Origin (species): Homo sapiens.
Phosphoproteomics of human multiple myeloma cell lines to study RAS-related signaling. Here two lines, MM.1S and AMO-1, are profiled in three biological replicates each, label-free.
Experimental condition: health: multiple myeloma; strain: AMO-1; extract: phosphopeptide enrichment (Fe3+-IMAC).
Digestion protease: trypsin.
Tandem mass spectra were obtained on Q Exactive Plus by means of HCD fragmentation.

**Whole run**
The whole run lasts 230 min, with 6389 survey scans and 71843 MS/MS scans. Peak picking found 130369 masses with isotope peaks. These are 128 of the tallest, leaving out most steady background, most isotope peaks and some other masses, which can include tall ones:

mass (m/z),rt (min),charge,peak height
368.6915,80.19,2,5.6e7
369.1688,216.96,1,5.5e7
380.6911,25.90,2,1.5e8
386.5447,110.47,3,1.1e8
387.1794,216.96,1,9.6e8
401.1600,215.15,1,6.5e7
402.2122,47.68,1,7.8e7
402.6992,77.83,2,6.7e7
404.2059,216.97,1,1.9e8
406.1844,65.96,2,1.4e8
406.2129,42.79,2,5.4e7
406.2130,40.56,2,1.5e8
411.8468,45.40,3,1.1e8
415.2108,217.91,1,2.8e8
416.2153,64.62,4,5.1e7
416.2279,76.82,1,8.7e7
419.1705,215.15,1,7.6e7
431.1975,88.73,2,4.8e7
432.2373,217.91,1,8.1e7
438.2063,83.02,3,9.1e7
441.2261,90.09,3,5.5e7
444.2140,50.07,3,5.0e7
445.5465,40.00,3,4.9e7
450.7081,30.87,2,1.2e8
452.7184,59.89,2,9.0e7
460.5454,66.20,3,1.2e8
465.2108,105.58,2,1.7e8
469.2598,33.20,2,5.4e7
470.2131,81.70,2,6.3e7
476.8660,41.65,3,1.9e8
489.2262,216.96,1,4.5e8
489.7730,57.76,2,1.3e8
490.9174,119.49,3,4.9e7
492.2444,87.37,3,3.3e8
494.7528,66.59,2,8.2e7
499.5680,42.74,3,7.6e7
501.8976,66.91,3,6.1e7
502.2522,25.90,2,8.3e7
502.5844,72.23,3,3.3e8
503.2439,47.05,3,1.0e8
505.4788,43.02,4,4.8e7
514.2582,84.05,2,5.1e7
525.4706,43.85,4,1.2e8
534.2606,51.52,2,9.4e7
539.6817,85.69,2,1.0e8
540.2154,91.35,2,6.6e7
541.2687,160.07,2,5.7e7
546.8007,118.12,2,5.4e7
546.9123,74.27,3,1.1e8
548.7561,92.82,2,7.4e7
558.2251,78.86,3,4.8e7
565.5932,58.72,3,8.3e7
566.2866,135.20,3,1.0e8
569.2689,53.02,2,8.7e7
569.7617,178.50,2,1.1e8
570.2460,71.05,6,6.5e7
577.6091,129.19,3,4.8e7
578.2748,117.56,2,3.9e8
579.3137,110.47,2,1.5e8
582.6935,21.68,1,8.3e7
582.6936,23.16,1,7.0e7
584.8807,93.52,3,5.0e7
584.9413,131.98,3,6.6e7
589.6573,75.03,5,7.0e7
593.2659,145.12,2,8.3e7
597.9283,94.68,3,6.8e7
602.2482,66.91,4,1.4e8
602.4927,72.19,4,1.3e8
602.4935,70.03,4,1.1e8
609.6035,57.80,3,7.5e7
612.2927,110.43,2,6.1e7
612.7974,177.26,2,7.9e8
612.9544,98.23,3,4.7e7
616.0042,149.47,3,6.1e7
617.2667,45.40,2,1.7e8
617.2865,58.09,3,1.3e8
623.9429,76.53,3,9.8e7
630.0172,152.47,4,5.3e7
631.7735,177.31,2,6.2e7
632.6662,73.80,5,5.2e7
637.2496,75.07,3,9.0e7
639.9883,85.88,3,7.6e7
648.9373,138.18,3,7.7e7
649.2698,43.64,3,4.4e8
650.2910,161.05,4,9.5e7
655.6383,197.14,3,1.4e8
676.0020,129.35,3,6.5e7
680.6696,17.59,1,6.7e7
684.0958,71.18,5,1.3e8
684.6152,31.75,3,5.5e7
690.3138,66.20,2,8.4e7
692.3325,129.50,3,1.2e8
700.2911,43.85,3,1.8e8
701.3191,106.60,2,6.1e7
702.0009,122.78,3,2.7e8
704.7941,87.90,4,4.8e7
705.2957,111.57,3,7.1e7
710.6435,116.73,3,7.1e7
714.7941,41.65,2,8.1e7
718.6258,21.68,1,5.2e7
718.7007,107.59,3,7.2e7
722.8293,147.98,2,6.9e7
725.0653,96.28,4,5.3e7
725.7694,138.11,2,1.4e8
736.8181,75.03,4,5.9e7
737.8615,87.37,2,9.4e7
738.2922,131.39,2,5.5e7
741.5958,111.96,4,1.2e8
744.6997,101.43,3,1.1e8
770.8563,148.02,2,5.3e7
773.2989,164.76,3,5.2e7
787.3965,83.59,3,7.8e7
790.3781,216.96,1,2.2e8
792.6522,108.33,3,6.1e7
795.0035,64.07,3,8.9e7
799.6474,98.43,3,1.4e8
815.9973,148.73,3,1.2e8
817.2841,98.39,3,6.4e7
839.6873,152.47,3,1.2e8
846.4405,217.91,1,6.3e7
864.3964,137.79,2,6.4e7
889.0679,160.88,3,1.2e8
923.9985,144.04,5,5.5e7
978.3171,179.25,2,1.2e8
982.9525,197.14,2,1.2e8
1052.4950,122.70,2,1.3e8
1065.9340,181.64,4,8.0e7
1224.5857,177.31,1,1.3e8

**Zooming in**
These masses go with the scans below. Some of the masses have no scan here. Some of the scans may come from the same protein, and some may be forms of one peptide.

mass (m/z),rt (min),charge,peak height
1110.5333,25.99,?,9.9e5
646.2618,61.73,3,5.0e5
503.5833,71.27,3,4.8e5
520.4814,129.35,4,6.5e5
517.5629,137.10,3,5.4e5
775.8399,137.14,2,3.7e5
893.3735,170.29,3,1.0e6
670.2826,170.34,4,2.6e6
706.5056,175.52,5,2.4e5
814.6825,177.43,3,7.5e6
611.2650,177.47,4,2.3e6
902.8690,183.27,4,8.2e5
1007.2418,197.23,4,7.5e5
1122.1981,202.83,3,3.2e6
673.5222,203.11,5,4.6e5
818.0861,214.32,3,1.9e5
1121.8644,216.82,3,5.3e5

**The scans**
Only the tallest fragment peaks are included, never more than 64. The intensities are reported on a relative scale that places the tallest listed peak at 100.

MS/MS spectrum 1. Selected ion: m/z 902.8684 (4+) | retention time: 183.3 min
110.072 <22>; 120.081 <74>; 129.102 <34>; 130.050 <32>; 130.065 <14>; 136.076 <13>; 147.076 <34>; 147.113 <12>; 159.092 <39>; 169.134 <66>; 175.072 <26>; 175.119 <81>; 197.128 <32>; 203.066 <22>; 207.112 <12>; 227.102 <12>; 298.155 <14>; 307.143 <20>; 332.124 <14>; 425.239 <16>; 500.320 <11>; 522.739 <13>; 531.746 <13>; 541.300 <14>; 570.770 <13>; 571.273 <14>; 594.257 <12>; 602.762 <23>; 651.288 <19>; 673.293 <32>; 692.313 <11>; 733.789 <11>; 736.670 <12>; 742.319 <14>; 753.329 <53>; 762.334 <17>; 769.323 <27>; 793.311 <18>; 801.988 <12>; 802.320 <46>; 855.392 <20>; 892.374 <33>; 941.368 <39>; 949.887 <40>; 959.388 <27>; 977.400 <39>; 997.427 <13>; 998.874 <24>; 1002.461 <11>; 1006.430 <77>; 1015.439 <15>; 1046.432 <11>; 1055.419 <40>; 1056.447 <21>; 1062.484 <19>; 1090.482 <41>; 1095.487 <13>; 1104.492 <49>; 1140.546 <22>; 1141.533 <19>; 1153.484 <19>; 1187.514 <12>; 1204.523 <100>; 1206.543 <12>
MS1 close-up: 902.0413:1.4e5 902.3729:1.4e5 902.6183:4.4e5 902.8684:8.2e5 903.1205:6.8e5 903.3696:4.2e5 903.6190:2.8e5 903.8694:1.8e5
First choice: DSFDDRGPSLNPVLDYDHGSRS(ph)QES(ph)GYYDR at M+1 (0.45); alternatively DSFDDRGPSLNPVLDYDHGS(ph)RSQES(ph)GYYDR at M+1 (0.40)
From: Matrin-3 (MATR3, P43243)
Fragment matches under the best match:
- imm H, 110.072
- imm F, 120.081
- imm Y, 136.076
- int PV-CO, 169.134
- a2, 175.072
- y1, 175.119
- int PV, 197.128
- b2, 203.066
- b3-H2O, 332.124
- int PVLD, 425.239
- b11-NH3^2+, 594.257
- b11^2+, 602.762
- b12^2+, 651.288
- y5, 673.293
- b13-NH3^2+, 692.313
- y12-H3PO4^2+, 733.789
- y6-H3PO4, 742.319
- b7, 793.311
- y19^3+, 801.988
- y13-H3PO4^2+, 802.320
- y15-H3PO4^2+, 941.368
- b9-H2O, 959.388
- b9, 977.400
- y16-H3PO4^2+, 998.874
- y17-H3PO4^2+, 1055.419
- a10, 1062.484
- b10, 1090.482
- y19-H3PO4^2+, 1153.484
- b11, 1204.523

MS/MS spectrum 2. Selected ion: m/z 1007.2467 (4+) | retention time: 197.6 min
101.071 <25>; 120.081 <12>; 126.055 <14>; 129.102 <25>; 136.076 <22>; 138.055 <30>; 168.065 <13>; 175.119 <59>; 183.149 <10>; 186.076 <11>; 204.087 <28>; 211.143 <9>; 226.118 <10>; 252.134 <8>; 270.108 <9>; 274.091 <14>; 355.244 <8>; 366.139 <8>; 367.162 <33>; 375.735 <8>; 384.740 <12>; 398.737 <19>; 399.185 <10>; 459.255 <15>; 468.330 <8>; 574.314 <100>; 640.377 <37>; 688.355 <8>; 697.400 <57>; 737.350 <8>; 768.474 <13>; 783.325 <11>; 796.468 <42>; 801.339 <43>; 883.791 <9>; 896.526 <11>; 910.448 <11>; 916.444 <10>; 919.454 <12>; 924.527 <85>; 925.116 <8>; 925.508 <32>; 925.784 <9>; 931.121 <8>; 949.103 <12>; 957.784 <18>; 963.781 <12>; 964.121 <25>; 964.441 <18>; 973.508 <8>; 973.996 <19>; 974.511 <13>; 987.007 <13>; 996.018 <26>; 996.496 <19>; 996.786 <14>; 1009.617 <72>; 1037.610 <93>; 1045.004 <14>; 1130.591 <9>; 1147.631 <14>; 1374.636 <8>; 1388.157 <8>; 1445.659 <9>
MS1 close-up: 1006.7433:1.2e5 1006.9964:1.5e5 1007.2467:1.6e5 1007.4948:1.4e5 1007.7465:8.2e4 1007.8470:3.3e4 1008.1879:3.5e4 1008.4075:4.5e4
First choice: RVVLGDGVQLPPGDYSTT(ph)PGGTLFS(ph)TTPGGTRIIYDR at M+2 (0.20); alternatively RVVLGDGVQLPPGDYSTT(ph)PGGTLFSTT(ph)PGGTRIIYDR at M+2 (0.15); alternatively RVVLGDGVQLPPGDYS(ph)TTPGGTLFS(ph)TTPGGTRIIYDR at M+2 (0.10); alternatively RVVLGDGVQLPPGDYSTT(ph)PGGT(ph)LFSTTPGGTRIIYDR at M+2 (0.10)
From: Eukaryotic translation initiation factor 4E-binding protein 1 (EIF4EBP1, Q13541), if the peptide is right
Fragment matches under the best match:
- imm Q, 101.071
- b2-NH3^2+, 120.081
- imm Y, 136.076
- y1, 175.119
- int LP-CO, 183.149
- int LP, 211.143
- int PPG, 252.134
- int PGD, 270.108
- b3, 355.244
- int PPGD, 367.162
- b8^2+, 398.737
- b4, 468.330
- y10^2+, 574.314
- b6, 640.377
- b7, 697.400
- a8, 768.474
- b8, 796.468
- a9, 896.526
- b9, 924.527
- y19-H3PO4^2+, 996.018
- a10, 1009.617
- b10, 1037.610
- y19^2+, 1045.004
- y10-NH3, 1130.591
- y10, 1147.631

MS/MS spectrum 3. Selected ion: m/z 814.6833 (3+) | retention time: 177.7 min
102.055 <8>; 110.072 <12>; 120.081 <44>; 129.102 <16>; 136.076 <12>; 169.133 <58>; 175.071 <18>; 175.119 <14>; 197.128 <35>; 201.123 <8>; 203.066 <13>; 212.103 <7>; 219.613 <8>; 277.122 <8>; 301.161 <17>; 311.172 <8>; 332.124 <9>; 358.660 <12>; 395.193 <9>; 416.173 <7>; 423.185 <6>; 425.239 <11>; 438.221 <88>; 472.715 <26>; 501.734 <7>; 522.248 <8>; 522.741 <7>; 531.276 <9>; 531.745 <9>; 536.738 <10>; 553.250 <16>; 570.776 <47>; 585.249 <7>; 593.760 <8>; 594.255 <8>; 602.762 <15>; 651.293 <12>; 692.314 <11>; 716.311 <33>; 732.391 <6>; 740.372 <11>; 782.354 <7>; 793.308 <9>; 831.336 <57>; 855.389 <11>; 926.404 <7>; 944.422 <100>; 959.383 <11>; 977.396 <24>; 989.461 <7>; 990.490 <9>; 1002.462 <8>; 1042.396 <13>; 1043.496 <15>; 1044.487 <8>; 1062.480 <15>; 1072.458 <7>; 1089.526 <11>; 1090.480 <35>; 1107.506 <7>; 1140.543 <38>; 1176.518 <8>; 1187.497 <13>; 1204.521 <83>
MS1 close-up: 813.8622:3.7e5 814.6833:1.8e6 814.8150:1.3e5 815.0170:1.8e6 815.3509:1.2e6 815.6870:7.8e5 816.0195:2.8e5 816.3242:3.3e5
First choice: DSFDDRGPSLNPVLDYDHGS(ph)R (0.99)
From: Matrin-3 (MATR3, P43243)
Fragment matches:
- imm H, 110.072
- imm F, 120.081
- imm Y, 136.076
- int PV-CO, 169.133
- a2, 175.071
- y1, 175.119
- int PV, 197.128
- int SL, 201.123
- b2, 203.066
- int NP, 212.103
- y4-H3PO4^2+, 219.613
- y3-H3PO4, 301.161
- int NPV, 311.172
- b3-H2O, 332.124
- y6-H3PO4^2+, 358.660
- y7-H3PO4^2+, 416.173
- int PVLD, 425.239
- y4-H3PO4, 438.221
- y8-H3PO4^2+, 472.715
- y9-H3PO4^2+, 522.248
- b10-H2O^2+, 536.738
- y5-H3PO4, 553.250
- y10-H3PO4^2+, 570.776
- b11-H2O^2+, 593.760
- b11-NH3^2+, 594.255
- b11^2+, 602.762
- b12^2+, 651.293
- b13-NH3^2+, 692.314
- y6-H3PO4, 716.311
- b7, 793.308
- y7-H3PO4, 831.336
- y8-H3PO4, 944.422
- b9-H2O, 959.383
- b9, 977.396
- y8, 1042.396
- y9-H3PO4, 1043.496
- a10, 1062.480
- b10-H2O, 1072.458
- b10, 1090.480
- y10-H3PO4, 1140.543
- b11-NH3, 1187.497
- b11, 1204.521

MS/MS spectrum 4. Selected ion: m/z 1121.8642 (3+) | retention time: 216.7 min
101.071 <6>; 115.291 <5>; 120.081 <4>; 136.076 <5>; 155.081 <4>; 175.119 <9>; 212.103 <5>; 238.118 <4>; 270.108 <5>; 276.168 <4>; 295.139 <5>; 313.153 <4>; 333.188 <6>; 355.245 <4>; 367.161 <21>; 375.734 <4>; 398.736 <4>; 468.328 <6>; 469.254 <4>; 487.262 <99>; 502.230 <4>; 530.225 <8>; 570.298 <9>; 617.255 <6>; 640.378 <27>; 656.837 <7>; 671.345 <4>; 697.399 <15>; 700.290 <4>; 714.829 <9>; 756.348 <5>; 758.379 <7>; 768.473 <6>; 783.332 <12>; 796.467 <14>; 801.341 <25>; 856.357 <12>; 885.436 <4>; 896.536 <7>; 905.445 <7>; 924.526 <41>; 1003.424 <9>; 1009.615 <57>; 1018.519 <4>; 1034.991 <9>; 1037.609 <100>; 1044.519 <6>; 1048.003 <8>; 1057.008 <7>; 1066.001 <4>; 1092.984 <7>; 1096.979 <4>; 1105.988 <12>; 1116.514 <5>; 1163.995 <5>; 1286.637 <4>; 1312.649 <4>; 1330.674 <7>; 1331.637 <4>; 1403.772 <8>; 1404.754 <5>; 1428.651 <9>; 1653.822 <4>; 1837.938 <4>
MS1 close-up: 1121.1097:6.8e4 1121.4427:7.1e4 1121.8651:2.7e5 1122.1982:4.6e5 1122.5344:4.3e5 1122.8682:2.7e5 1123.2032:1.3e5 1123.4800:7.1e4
First choice: RVVLGDGVQLPPGDYSTT(ph)PGGTLFSTT(ph)PGGTR (0.80); alternatively RVVLGDGVQLPPGDYS(ph)TTPGGTLFSTT(ph)PGGTR (0.10)
From: Eukaryotic translation initiation factor 4E-binding protein 1 (EIF4EBP1, Q13541)
Fragment matches under the best match:
- imm Q, 101.071
- b2-NH3^2+, 120.081
- imm Y, 136.076
- int PG, 155.081
- y1, 175.119
- int PGG, 212.103
- int PGD, 270.108
- y2, 276.168
- int PGGT, 313.153
- y3, 333.188
- b3, 355.245
- int PPGD, 367.161
- b8^2+, 398.736
- b4, 468.328
- y5-H2O, 469.254
- y5, 487.262
- int PPGDY, 530.225
- y6-H3PO4, 570.298
- int PPGDYS, 617.255
- b6, 640.378
- y7-H3PO4, 671.345
- b7, 697.399
- y14^2+, 714.829
- y15-H3PO4^2+, 756.348
- y8-H3PO4, 758.379
- a8, 768.473
- b8, 796.467
- y8, 856.357
- a9, 896.536
- y9-H3PO4, 905.445
- b9, 924.526
- y9, 1003.424
- a10, 1009.615
- b10, 1037.609
- y10, 1116.514
- y22^2+, 1163.995
- y14-H3PO4, 1330.674
- b14, 1403.772
- y14, 1428.651
- b18-H3PO4, 1837.938

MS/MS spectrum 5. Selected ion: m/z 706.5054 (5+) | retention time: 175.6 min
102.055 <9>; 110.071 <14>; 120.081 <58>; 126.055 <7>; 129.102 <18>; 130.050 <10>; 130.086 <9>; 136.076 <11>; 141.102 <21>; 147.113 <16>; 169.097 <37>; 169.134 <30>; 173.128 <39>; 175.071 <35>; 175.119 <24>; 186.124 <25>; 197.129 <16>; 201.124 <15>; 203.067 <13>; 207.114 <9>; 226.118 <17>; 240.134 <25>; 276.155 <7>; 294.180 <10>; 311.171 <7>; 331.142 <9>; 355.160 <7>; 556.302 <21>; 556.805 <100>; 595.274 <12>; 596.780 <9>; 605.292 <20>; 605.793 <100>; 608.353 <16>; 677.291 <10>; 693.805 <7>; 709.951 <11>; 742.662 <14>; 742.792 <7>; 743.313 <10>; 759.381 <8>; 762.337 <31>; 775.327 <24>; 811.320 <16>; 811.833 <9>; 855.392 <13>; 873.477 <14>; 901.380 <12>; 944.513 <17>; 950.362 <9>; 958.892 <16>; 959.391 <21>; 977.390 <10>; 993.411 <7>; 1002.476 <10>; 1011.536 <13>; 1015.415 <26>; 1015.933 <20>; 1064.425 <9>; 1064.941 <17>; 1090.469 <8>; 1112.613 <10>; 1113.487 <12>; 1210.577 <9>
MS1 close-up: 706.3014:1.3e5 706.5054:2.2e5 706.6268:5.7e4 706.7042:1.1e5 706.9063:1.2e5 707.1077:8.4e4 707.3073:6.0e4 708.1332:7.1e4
First choice: DSFDDRGPSLNPVLDYDHGSRSQES(ph)GYYDR at M+1 (0.55); alternatively DSFDDRGPSLNPVLDYDHGSRS(ph)QESGYYDR at M+1 (0.15); alternatively DSFDDRGPSLNPVLDYDHGS(ph)RSQESGYYDR at M+1 (0.15)
From: Matrin-3 (MATR3, P43243)
Fragment matches under the best match:
- imm E, 102.055
- imm H, 110.071
- imm F, 120.081
- imm Y, 136.076
- a2, 175.071
- y1, 175.119
- b2, 203.067
- int NPV, 311.171
- y12-H3PO4^2+, 693.805
- y17^3+, 709.951
- y12^2+, 742.792
- y13-H3PO4^2+, 762.337
- y19^3+, 775.327
- y13^2+, 811.320
- y15-H3PO4^2+, 901.380
- y15^2+, 950.362
- y16-H3PO4^2+, 958.892
- b9-H2O, 959.391
- b9, 977.390
- y17-H3PO4^2+, 1015.415
- y17^2+, 1064.425
- b10, 1090.469
- y19-H3PO4^2+, 1113.487

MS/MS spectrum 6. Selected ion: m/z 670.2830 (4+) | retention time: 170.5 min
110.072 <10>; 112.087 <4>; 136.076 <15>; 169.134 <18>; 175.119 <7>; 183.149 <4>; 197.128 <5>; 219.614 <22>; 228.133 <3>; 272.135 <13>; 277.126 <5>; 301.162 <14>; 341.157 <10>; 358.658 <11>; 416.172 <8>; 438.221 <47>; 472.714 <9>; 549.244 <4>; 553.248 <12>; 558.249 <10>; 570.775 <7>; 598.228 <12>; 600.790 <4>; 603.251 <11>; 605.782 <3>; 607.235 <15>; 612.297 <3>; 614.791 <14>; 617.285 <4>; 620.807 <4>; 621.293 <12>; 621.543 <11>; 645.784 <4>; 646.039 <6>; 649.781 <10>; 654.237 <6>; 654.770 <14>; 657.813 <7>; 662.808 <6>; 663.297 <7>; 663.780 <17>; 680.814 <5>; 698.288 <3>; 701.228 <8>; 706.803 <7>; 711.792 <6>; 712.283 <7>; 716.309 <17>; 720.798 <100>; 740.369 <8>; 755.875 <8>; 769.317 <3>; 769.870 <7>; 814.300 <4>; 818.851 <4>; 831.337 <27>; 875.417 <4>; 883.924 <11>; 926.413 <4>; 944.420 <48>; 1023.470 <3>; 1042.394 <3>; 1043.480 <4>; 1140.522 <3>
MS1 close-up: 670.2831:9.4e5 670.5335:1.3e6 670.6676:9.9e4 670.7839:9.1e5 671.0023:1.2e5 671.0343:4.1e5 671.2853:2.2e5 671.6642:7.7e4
Relative to scan 3, this peptide measures about 236.07 Da heavier. Shared peaks include that scan's y1 and y8. Moved by the same mass, divided by the ion's charge: scan 3's b11^2+ to 720.798 (b12^2+ here), b12^2+ to 769.317 (b13^2+ here).
First choice: RDS(ph)FDDRGPSLNPVLDYDHGS(ph)R (0.99)
From: Matrin-3 (MATR3, P43243)
Fragment matches:
- imm H, 110.072
- imm R-NH3, 112.087
- imm Y, 136.076
- int PV-CO, 169.134
- y1, 175.119
- int PV, 197.128
- y4-H3PO4^2+, 219.614
- int LN, 228.133
- b2, 272.135
- y5-H3PO4^2+, 277.126
- y3-H3PO4, 301.162
- b3-H3PO4, 341.157
- y6-H3PO4^2+, 358.658
- y7-H3PO4^2+, 416.172
- y4-H3PO4, 438.221
- y8-H3PO4^2+, 472.714
- y5-H3PO4, 553.248
- b10-H3PO4^2+, 558.249
- y10-H3PO4^2+, 570.775
- b10-H2O^2+, 598.228
- b5-H3PO4, 603.251
- b10^2+, 607.235
- b11-H3PO4^2+, 614.791
- p-H3PO4^4+, 645.784
- p-H3PO4^4+ 13C, 646.039
- b11-H2O^2+, 654.770
- b11^2+, 663.780
- b5, 701.228
- b12-H2O^2+, 711.792
- b12-NH3^2+, 712.283
- y6-H3PO4, 716.309
- b12^2+, 720.798
- b13^2+, 769.317
- b14-H3PO4^2+, 769.870
- y6, 814.300
- b14^2+, 818.851
- y7-H3PO4, 831.337
- b15^2+, 875.417
- b16-H3PO4^2+, 883.924
- y8-H3PO4, 944.420
- y8, 1042.394
- y9-H3PO4, 1043.480
- y10-H3PO4, 1140.522

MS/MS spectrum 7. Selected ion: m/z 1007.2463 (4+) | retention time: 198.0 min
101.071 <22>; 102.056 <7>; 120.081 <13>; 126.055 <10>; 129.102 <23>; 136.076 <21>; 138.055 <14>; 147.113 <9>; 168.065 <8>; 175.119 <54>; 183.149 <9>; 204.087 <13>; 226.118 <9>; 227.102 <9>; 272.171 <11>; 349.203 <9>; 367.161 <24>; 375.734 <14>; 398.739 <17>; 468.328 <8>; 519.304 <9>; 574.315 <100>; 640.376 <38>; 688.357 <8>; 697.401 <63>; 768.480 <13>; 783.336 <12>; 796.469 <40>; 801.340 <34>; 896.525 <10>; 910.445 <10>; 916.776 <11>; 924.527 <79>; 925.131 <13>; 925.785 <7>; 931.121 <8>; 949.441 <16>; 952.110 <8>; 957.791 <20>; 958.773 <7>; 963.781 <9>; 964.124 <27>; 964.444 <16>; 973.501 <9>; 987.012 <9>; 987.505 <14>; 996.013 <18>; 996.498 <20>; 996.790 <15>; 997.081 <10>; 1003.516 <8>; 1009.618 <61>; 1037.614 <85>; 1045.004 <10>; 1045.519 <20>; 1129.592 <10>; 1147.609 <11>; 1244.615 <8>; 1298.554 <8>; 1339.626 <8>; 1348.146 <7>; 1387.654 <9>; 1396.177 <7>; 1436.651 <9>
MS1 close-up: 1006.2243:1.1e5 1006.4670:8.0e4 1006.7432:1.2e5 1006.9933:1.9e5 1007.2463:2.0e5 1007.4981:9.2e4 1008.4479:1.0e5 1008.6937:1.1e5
First choice: RVVLGDGVQLPPGDYSTT(ph)PGGTLFSTT(ph)PGGTRIIYDR at M+2 (0.15); alternatively RVVLGDGVQLPPGDYSTT(ph)PGGTLFS(ph)TTPGGTRIIYDR at M+2 (0.15); alternatively RVVLGDGVQLPPGDYS(ph)TTPGGTLFSTT(ph)PGGTRIIYDR at M+2 (0.10); alternatively RVVLGDGVQLPPGDYS(ph)TTPGGTLFS(ph)TTPGGTRIIYDR at M+2 (0.10)
From: Eukaryotic translation initiation factor 4E-binding protein 1 (EIF4EBP1, Q13541), if the peptide is right
Fragment matches under the best match:
- imm Q, 101.071
- b2-NH3^2+, 120.081
- imm Y, 136.076
- y1, 175.119
- b7^2+, 349.203
- int PPGD, 367.161
- b8^2+, 398.739
- b4, 468.328
- b10^2+, 519.304
- y10^2+, 574.315
- b6, 640.376
- b7, 697.401
- b8, 796.469
- b9, 924.527
- y19-H3PO4^2+, 996.013
- y18^2+, 996.498
- a10, 1009.618
- b10, 1037.614
- y19^2+, 1045.004
- b20^2+, 1045.519
- y10-H2O, 1129.592
- y10, 1147.609
- b26-H2O^2+, 1339.626
- y25-H3PO4^2+, 1348.146
- y26-H2O^2+, 1436.651

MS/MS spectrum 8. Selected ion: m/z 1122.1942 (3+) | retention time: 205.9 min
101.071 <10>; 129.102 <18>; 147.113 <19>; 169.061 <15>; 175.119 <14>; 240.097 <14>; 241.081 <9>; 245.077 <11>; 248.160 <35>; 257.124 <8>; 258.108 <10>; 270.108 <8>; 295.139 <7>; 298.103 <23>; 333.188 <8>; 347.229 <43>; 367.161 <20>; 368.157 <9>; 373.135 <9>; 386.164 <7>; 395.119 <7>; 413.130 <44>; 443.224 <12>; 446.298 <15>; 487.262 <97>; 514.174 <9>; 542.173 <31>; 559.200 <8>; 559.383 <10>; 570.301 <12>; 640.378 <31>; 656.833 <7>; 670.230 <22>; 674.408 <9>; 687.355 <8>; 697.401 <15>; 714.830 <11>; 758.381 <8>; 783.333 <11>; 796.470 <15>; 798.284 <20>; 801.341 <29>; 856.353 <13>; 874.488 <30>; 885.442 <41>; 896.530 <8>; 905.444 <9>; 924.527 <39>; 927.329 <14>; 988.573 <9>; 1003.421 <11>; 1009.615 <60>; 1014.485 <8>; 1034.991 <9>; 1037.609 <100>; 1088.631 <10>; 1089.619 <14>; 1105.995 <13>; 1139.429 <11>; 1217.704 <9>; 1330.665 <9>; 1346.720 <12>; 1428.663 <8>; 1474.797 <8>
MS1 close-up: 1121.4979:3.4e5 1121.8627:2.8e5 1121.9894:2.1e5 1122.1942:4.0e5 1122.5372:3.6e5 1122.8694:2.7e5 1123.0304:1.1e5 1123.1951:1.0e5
First choice: RVVLGDGVQLPPGDYSTT(ph)PGGTLFSTT(ph)PGGTR at M+1 (0.35); alternatively RVVLGDGVQLPPGDYS(ph)TTPGGTLFSTT(ph)PGGTR at M+1 (0.25); alternatively RVVLGDGVQLPPGDY(ph)STTPGGTLFSTT(ph)PGGTR at M+1 (0.15); alternatively RVVLGDGVQLPPGDYST(ph)TPGGTLFSTT(ph)PGGTR at M+1 (0.05)
From: Eukaryotic translation initiation factor 4E-binding protein 1 (EIF4EBP1, Q13541), if the peptide is right
Fragment matches under the best match:
- imm Q, 101.071
- y1, 175.119
- int PGD, 270.108
- y3, 333.188
- int PPGD, 367.161
- y5, 487.262
- y6-H3PO4, 570.301
- b6, 640.378
- b7, 697.401
- y14^2+, 714.830
- y8-H3PO4, 758.381
- b8, 796.470
- y8, 856.353
- a9, 896.530
- y9-H3PO4, 905.444
- b9, 924.527
- y9, 1003.421
- a10, 1009.615
- b10, 1037.609
- y14-H3PO4, 1330.665
- y14, 1428.663

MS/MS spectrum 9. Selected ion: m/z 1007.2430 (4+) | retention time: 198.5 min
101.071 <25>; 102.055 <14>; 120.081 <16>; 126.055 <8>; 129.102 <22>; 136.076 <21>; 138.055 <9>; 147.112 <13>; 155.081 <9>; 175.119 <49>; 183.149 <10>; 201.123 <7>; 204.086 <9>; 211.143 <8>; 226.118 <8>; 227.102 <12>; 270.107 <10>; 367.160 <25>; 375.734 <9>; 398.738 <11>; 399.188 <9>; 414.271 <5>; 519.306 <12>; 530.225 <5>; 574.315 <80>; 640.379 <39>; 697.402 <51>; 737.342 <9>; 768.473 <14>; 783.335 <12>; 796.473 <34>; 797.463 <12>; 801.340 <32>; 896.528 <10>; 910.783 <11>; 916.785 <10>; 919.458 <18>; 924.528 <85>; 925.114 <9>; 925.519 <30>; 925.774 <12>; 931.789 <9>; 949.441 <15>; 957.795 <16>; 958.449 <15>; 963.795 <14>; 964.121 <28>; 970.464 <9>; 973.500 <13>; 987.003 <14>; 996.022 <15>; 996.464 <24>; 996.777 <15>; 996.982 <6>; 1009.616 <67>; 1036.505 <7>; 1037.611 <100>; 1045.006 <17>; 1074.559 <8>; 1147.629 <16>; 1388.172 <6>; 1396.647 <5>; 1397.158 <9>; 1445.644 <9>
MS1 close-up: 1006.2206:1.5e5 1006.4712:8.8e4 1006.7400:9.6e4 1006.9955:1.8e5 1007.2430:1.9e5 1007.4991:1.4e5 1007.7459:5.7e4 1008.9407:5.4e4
First choice: RVVLGDGVQLPPGDYSTT(ph)PGGTLFSTT(ph)PGGTRIIYDR at M+2 (0.20); alternatively RVVLGDGVQLPPGDYSTT(ph)PGGTLFS(ph)TTPGGTRIIYDR at M+2 (0.15); alternatively RVVLGDGVQLPPGDYSTT(ph)PGGT(ph)LFSTTPGGTRIIYDR at M+2 (0.10); alternatively RVVLGDGVQLPPGDYS(ph)TTPGGTLFSTT(ph)PGGTRIIYDR at M+2 (0.10)
From: Eukaryotic translation initiation factor 4E-binding protein 1 (EIF4EBP1, Q13541), if the peptide is right
Fragment matches under the best match:
- imm Q, 101.071
- imm F, 120.081
- imm Y, 136.076
- int PG, 155.081
- y1, 175.119
- int LP-CO, 183.149
- int LP, 211.143
- int PGD, 270.107
- int PPGD, 367.160
- b8^2+, 398.738
- b10^2+, 519.306
- int PPGDY, 530.225
- y10^2+, 574.315
- b6, 640.379
- b7, 697.402
- a8, 768.473
- b8, 796.473
- a9, 896.528
- b9, 924.528
- y19-H3PO4^2+, 996.022
- a10, 1009.616
- b20-H2O^2+, 1036.505
- b10, 1037.611
- y19^2+, 1045.006
- y10, 1147.629
- y26-H3PO4^2+, 1396.647
- y26-H3PO4^2+ 13C, 1397.158
- y26^2+, 1445.644

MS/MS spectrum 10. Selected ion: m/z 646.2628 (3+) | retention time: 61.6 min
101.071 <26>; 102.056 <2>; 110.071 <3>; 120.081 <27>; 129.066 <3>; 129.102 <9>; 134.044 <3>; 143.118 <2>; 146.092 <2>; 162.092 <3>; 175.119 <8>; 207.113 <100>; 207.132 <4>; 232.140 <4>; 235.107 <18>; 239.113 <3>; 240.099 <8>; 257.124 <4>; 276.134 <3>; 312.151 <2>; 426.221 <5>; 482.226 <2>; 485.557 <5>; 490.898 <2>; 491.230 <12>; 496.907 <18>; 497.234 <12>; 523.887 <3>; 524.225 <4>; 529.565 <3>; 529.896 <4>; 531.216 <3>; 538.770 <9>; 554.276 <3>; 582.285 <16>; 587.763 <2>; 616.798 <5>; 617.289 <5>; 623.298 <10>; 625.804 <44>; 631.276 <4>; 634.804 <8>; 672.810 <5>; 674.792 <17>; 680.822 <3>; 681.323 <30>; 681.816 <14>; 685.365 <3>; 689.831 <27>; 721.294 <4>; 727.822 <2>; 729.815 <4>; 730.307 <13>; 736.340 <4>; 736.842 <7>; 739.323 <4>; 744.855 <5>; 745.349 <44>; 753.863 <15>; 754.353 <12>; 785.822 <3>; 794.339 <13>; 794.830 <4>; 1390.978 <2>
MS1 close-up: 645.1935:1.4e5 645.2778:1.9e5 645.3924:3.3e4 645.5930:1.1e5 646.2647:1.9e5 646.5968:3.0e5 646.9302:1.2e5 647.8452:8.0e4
First choice: SFQQSSLS(ph)RDS(ph)QGHGR (0.95)
From: Matrin-3 (MATR3, P43243)
Fragment matches:
- imm Q, 101.071
- imm H, 110.071
- imm F, 120.081
- y1, 175.119
- a2, 207.113
- y2, 232.140
- b2, 235.107
- y6-H3PO4^2+, 312.151
- y4, 426.221
- b4, 491.230
- int SLS(ph)R, 524.225
- y9-H3PO4^2+, 531.216
- y5, 554.276
- y10-H3PO4^2+, 587.763
- y6-H3PO4, 623.298
- y11-H3PO4^2+, 631.276
- y12-H3PO4^2+, 674.792

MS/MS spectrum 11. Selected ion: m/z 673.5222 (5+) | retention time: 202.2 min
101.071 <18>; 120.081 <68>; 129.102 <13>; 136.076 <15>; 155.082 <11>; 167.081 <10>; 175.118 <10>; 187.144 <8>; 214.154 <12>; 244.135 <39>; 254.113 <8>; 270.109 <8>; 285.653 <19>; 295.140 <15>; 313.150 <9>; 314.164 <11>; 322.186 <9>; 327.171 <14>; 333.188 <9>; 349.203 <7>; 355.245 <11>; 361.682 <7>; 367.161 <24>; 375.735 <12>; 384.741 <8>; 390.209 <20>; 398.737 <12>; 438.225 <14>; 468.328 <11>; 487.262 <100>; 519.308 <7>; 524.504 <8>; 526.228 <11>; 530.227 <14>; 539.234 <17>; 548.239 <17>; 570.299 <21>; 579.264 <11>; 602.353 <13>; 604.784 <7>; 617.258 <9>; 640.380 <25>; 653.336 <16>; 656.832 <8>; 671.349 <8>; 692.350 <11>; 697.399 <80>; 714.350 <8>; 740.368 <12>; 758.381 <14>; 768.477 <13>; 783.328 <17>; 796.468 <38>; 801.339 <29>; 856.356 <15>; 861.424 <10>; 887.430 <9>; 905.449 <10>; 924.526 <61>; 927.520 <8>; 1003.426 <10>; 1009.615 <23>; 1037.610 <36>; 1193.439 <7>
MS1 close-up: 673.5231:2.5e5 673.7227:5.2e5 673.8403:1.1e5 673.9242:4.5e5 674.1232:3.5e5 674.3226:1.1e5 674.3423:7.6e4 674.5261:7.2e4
First choice: RVVLGDGVQLPPGDYSTT(ph)PGGTLFSTT(ph)PGGTR (0.35); alternatively RVVLGDGVQLPPGDYS(ph)TTPGGTLFSTT(ph)PGGTR (0.20); alternatively RVVLGDGVQLPPGDYSTTPGGT(ph)LFSTT(ph)PGGTR (0.15); alternatively RVVLGDGVQLPPGDYST(ph)TPGGTLFSTT(ph)PGGTR (0.10)
From: Eukaryotic translation initiation factor 4E-binding protein 1 (EIF4EBP1, Q13541), if the peptide is right
Fragment matches under the best match:
- imm Q, 101.071
- b2-NH3^2+, 120.081
- imm Y, 136.076
- int PG, 155.082
- y1, 175.118
- y5^2+, 244.135
- int PGD, 270.109
- y6-H3PO4^2+, 285.653
- int PGGT, 313.150
- y3, 333.188
- b7^2+, 349.203
- b3, 355.245
- int PPGD, 367.161
- y4, 390.209
- b8^2+, 398.737
- b4, 468.328
- y5, 487.262
- b10^2+, 519.308
- int PPGDY, 530.227
- y6-H3PO4, 570.299
- int PPGDYS, 617.258
- b6, 640.380
- y7-H3PO4, 671.349
- b7, 697.399
- y8-H3PO4, 758.381
- a8, 768.477
- b8, 796.468
- y8, 856.356
- y9-H3PO4, 905.449
- b9, 924.526
- y9, 1003.426
- a10, 1009.615
- b10, 1037.610

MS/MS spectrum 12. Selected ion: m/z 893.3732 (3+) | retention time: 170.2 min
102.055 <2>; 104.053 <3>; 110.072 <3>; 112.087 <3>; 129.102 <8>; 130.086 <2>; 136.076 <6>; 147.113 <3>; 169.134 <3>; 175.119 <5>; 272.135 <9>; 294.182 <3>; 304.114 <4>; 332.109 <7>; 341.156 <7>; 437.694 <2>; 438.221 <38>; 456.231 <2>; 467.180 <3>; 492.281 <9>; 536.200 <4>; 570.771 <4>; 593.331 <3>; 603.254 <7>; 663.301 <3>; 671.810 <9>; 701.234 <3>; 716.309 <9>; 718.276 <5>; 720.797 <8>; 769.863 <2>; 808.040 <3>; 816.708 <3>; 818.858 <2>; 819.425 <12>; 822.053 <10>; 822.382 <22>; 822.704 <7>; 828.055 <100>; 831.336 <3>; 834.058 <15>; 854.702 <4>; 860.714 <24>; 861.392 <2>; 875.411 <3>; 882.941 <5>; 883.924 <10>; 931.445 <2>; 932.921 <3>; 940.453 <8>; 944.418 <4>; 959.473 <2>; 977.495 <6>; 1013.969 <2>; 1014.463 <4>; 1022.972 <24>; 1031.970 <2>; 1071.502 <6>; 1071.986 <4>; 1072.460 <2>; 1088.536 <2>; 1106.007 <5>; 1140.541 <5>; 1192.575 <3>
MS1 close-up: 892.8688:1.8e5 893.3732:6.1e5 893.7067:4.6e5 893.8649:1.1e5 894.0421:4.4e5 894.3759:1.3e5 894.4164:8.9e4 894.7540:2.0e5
Same neutral mass as scan 6, at another charge and at about the same time. Recurring here: that scan's b2, b5, b12^2+, b14^2+, b15^2+ and y1.
First choice: RDS(ph)FDDRGPSLNPVLDYDHGS(ph)R (0.99)
From: Matrin-3 (MATR3, P43243)
Fragment matches:
- imm H, 110.072
- imm R-NH3, 112.087
- imm Y, 136.076
- y1, 175.119
- b2, 272.135
- b3-H3PO4, 341.156
- b7-H3PO4^2+, 437.694
- y4-H3PO4, 438.221
- y4, 536.200
- y10-H3PO4^2+, 570.771
- b5-H3PO4, 603.254
- b12-H3PO4^2+, 671.810
- b5, 701.234
- y6-H3PO4, 716.309
- b6-H3PO4, 718.276
- b12^2+, 720.797
- b14-H3PO4^2+, 769.863
- b14^2+, 818.858
- y7-H3PO4, 831.336
- p-H3PO4^3+, 860.714
- b15^2+, 875.411
- y16-H3PO4^2+, 882.941
- b16-H3PO4^2+, 883.924
- b16^2+, 932.921
- y17-H3PO4^2+, 940.453
- y8-H3PO4, 944.418
- b17^2+, 1014.463
- b18-H3PO4^2+, 1022.972
- y19-H3PO4^2+, 1071.502
- y10-H3PO4, 1140.541

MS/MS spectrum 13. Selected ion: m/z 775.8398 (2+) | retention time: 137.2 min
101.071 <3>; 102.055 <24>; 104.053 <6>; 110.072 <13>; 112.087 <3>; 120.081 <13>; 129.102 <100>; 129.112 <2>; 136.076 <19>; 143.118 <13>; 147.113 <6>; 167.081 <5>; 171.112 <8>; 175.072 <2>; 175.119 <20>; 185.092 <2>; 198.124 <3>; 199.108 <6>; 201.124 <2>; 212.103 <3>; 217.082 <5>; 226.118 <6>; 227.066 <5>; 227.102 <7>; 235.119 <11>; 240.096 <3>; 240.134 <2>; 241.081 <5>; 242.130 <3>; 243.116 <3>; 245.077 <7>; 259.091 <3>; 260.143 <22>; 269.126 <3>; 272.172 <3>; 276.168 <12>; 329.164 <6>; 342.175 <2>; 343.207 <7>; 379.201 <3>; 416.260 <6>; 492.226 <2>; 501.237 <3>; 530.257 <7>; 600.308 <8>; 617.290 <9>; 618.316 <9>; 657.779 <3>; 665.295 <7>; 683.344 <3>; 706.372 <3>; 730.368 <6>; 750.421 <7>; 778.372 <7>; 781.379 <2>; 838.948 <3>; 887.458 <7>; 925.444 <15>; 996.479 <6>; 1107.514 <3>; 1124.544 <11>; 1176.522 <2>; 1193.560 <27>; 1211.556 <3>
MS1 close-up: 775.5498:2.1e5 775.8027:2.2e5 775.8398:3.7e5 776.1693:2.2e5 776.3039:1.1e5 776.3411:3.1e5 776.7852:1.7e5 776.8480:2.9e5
First choice: MKS(ph)QAFIEMETR (0.99)
From: Matrin-3 (MATR3, P43243)
Fragment matches:
- imm Q, 101.071
- imm E, 102.055
- imm M, 104.053
- imm R-NH3, 112.087
- imm F, 120.081
- imm R, 129.112
- y1, 175.119
- b2-H2O, 242.130
- b2-NH3, 243.116
- b2, 260.143
- y2, 276.168
- b3-H3PO4, 329.164
- y5, 665.295
- y6, 778.372
- y7, 925.444
- y8, 996.479
- y9-NH3, 1107.514
- y9, 1124.544
- y10-H3PO4, 1193.560

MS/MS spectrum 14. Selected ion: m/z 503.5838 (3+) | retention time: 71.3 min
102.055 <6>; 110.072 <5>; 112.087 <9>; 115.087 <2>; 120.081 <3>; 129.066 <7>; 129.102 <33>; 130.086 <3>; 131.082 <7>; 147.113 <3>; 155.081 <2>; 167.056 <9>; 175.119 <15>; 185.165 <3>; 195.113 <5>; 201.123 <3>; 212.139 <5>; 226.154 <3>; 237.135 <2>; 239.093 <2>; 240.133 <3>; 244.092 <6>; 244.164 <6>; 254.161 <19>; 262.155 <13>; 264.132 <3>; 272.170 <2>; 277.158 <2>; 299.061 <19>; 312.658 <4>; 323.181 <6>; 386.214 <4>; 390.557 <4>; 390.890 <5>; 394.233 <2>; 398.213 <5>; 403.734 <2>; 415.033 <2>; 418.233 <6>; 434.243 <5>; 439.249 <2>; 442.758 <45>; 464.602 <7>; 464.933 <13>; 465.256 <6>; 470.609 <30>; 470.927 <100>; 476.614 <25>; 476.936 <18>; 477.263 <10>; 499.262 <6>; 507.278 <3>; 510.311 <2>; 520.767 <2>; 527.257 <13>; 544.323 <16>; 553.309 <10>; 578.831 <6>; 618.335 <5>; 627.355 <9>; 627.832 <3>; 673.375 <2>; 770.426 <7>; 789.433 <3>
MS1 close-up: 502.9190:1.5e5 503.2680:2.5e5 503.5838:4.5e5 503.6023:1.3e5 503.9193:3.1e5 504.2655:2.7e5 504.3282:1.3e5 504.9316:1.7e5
First choice: S(ph)ATREPPYRVPR (0.75); alternatively SAT(ph)REPPYRVPR (0.25)
From: Matrin-3 (MATR3, P43243)
Fragment matches under the best match:
- imm E, 102.055
- imm R-NH3, 112.087
- y1, 175.119
- y2-H2O, 254.161
- b5-H3PO4^2+, 264.132
- y2, 272.170
- b6-H3PO4^2+, 312.658
- y9^3+, 390.557
- y9^3+ 13C, 390.890
- y6^2+, 394.233
- b4-H3PO4, 398.213
- y7-NH3^2+, 434.243
- y7^2+, 442.758
- p-H3PO4^3+, 470.927
- y8^2+, 507.278
- y4-NH3, 510.311
- b9-H3PO4^2+, 520.767
- b5-H3PO4, 527.257
- y5-NH3, 673.375
- y6-NH3, 770.426

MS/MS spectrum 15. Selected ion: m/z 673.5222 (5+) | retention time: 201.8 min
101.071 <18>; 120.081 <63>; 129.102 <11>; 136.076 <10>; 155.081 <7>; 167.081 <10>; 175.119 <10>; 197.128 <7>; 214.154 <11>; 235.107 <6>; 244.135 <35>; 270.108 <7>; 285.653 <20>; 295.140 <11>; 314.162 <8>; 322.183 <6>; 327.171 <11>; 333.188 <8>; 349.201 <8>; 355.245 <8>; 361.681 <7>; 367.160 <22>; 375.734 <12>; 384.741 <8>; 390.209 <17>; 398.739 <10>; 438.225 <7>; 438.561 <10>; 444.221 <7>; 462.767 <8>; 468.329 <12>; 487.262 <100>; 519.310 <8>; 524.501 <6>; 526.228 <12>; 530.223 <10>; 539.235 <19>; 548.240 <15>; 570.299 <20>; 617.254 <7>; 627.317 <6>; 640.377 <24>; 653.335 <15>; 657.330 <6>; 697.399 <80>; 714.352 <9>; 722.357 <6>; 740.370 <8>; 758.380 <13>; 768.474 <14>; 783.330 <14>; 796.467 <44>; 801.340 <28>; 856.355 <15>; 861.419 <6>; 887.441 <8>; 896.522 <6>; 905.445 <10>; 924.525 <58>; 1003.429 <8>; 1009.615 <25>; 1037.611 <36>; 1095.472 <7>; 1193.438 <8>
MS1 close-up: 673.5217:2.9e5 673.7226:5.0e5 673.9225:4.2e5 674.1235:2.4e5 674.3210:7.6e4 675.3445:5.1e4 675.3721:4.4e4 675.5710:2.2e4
First choice: RVVLGDGVQLPPGDYSTT(ph)PGGTLFSTT(ph)PGGTR (0.35); alternatively RVVLGDGVQLPPGDYS(ph)TTPGGTLFSTT(ph)PGGTR (0.20); alternatively RVVLGDGVQLPPGDYSTTPGGT(ph)LFSTT(ph)PGGTR (0.15); alternatively RVVLGDGVQLPPGDYST(ph)TPGGTLFSTT(ph)PGGTR (0.10)
From: Eukaryotic translation initiation factor 4E-binding protein 1 (EIF4EBP1, Q13541), if the peptide is right
Fragment matches under the best match:
- imm Q, 101.071
- b2-NH3^2+, 120.081
- imm Y, 136.076
- int PG, 155.081
- y1, 175.119
- int FS, 235.107
- y5^2+, 244.135
- int PGD, 270.108
- y6-H3PO4^2+, 285.653
- y3, 333.188
- b7^2+, 349.201
- b3, 355.245
- int PPGD, 367.160
- y4, 390.209
- b8^2+, 398.739
- b9^2+, 462.767
- b4, 468.329
- y5, 487.262
- b10^2+, 519.310
- int PPGDY, 530.223
- y6-H3PO4, 570.299
- int PPGDYS, 617.254
- b6, 640.377
- b7, 697.399
- y8-H3PO4, 758.380
- a8, 768.474
- b8, 796.467
- y8, 856.355
- y9-H3PO4, 905.445
- b9, 924.525
- y9, 1003.429
- a10, 1009.615
- b10, 1037.611

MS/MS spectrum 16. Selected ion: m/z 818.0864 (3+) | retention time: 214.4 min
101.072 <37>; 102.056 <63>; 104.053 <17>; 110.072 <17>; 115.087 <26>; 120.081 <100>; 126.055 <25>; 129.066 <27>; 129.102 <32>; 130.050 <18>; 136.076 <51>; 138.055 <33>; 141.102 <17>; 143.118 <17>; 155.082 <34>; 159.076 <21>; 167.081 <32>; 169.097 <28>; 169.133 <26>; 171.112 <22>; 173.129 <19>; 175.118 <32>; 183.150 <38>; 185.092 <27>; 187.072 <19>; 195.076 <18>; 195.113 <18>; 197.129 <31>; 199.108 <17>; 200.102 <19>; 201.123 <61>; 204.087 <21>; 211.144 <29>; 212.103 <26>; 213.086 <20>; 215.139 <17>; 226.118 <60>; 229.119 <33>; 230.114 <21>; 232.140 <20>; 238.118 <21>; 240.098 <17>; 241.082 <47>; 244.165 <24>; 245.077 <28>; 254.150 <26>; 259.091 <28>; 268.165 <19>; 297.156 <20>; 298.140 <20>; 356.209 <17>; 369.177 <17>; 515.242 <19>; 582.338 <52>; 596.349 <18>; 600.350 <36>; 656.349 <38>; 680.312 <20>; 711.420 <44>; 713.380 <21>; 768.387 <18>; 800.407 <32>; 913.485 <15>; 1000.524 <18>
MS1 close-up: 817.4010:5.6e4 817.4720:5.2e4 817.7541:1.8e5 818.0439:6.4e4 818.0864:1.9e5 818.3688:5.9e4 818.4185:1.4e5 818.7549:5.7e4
First choice: DLSAAGIGLLAAATQSLSMPAS(ph)LGR at M+1 (0.80); alternatively DLSAAGIGLLAAATQSLS(ph)MPASLGR at M+1 (0.10)
From: Matrin-3 (MATR3, P43243)
Fragment matches under the best match:
- imm Q, 101.072
- imm M, 104.053
- y1, 175.118
- int AAG, 200.102
- a2, 201.123
- int SAA-H2O, 212.103
- b2, 229.119
- int SAA, 230.114
- y2, 232.140
- b3-H2O, 298.140
- b4-H2O, 369.177
- b6, 515.242
- y6-H3PO4, 582.338
- y6, 680.312
- y7-H3PO4, 713.380
- y8-H3PO4, 800.407
- y9-H3PO4, 913.485
- y10-H3PO4, 1000.524

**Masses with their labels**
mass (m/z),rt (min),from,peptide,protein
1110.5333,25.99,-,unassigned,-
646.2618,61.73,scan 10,SFQQSSLS(ph)RDS(ph)QGHGR,MATR3
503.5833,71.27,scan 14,S(ph)ATREPPYRVPR (site uncertain),MATR3
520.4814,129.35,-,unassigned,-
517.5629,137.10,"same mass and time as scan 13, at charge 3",MKS(ph)QAFIEMETR,MATR3
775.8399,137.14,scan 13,MKS(ph)QAFIEMETR,MATR3
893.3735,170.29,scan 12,RDS(ph)FDDRGPSLNPVLDYDHGS(ph)R,MATR3
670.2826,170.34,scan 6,RDS(ph)FDDRGPSLNPVLDYDHGS(ph)R,MATR3
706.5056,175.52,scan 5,DSFDDRGPSLNPVLDYDHGSRSQES(ph)GYYDR at M+1 (site uncertain),MATR3
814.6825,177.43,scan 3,DSFDDRGPSLNPVLDYDHGS(ph)R,MATR3
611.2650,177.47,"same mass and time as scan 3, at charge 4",DSFDDRGPSLNPVLDYDHGS(ph)R,MATR3
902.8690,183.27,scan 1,DSFDDRGPSLNPVLDYDHGSRS(ph)QES(ph)GYYDR at M+1 (site uncertain),MATR3
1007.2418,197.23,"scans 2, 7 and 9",RVVLGDGVQLPPGDYSTT(ph)PGGTLFSTT(ph)PGGTRIIYDR at M+2 (only a guess),"EIF4EBP1, if the peptide is right"
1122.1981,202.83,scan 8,RVVLGDGVQLPPGDYSTT(ph)PGGTLFSTT(ph)PGGTR at M+1 (only a guess),"EIF4EBP1, if the peptide is right"
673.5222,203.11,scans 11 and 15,RVVLGDGVQLPPGDYSTT(ph)PGGTLFSTT(ph)PGGTR (only a guess),"EIF4EBP1, if the peptide is right"
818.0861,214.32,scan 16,DLSAAGIGLLAAATQSLSMPAS(ph)LGR at M+1 (site uncertain),MATR3
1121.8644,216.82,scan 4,RVVLGDGVQLPPGDYSTT(ph)PGGTLFSTT(ph)PGGTR (site uncertain),EIF4EBP1

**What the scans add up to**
- Scans 1, 3, 5, 6, 10, 12, 13, 14 and 16: 7 peptides of Matrin-3 (MATR3, P43243). These scans cover residues 4-44, 164-175, 186-216 and 531-542 of its 847 residues.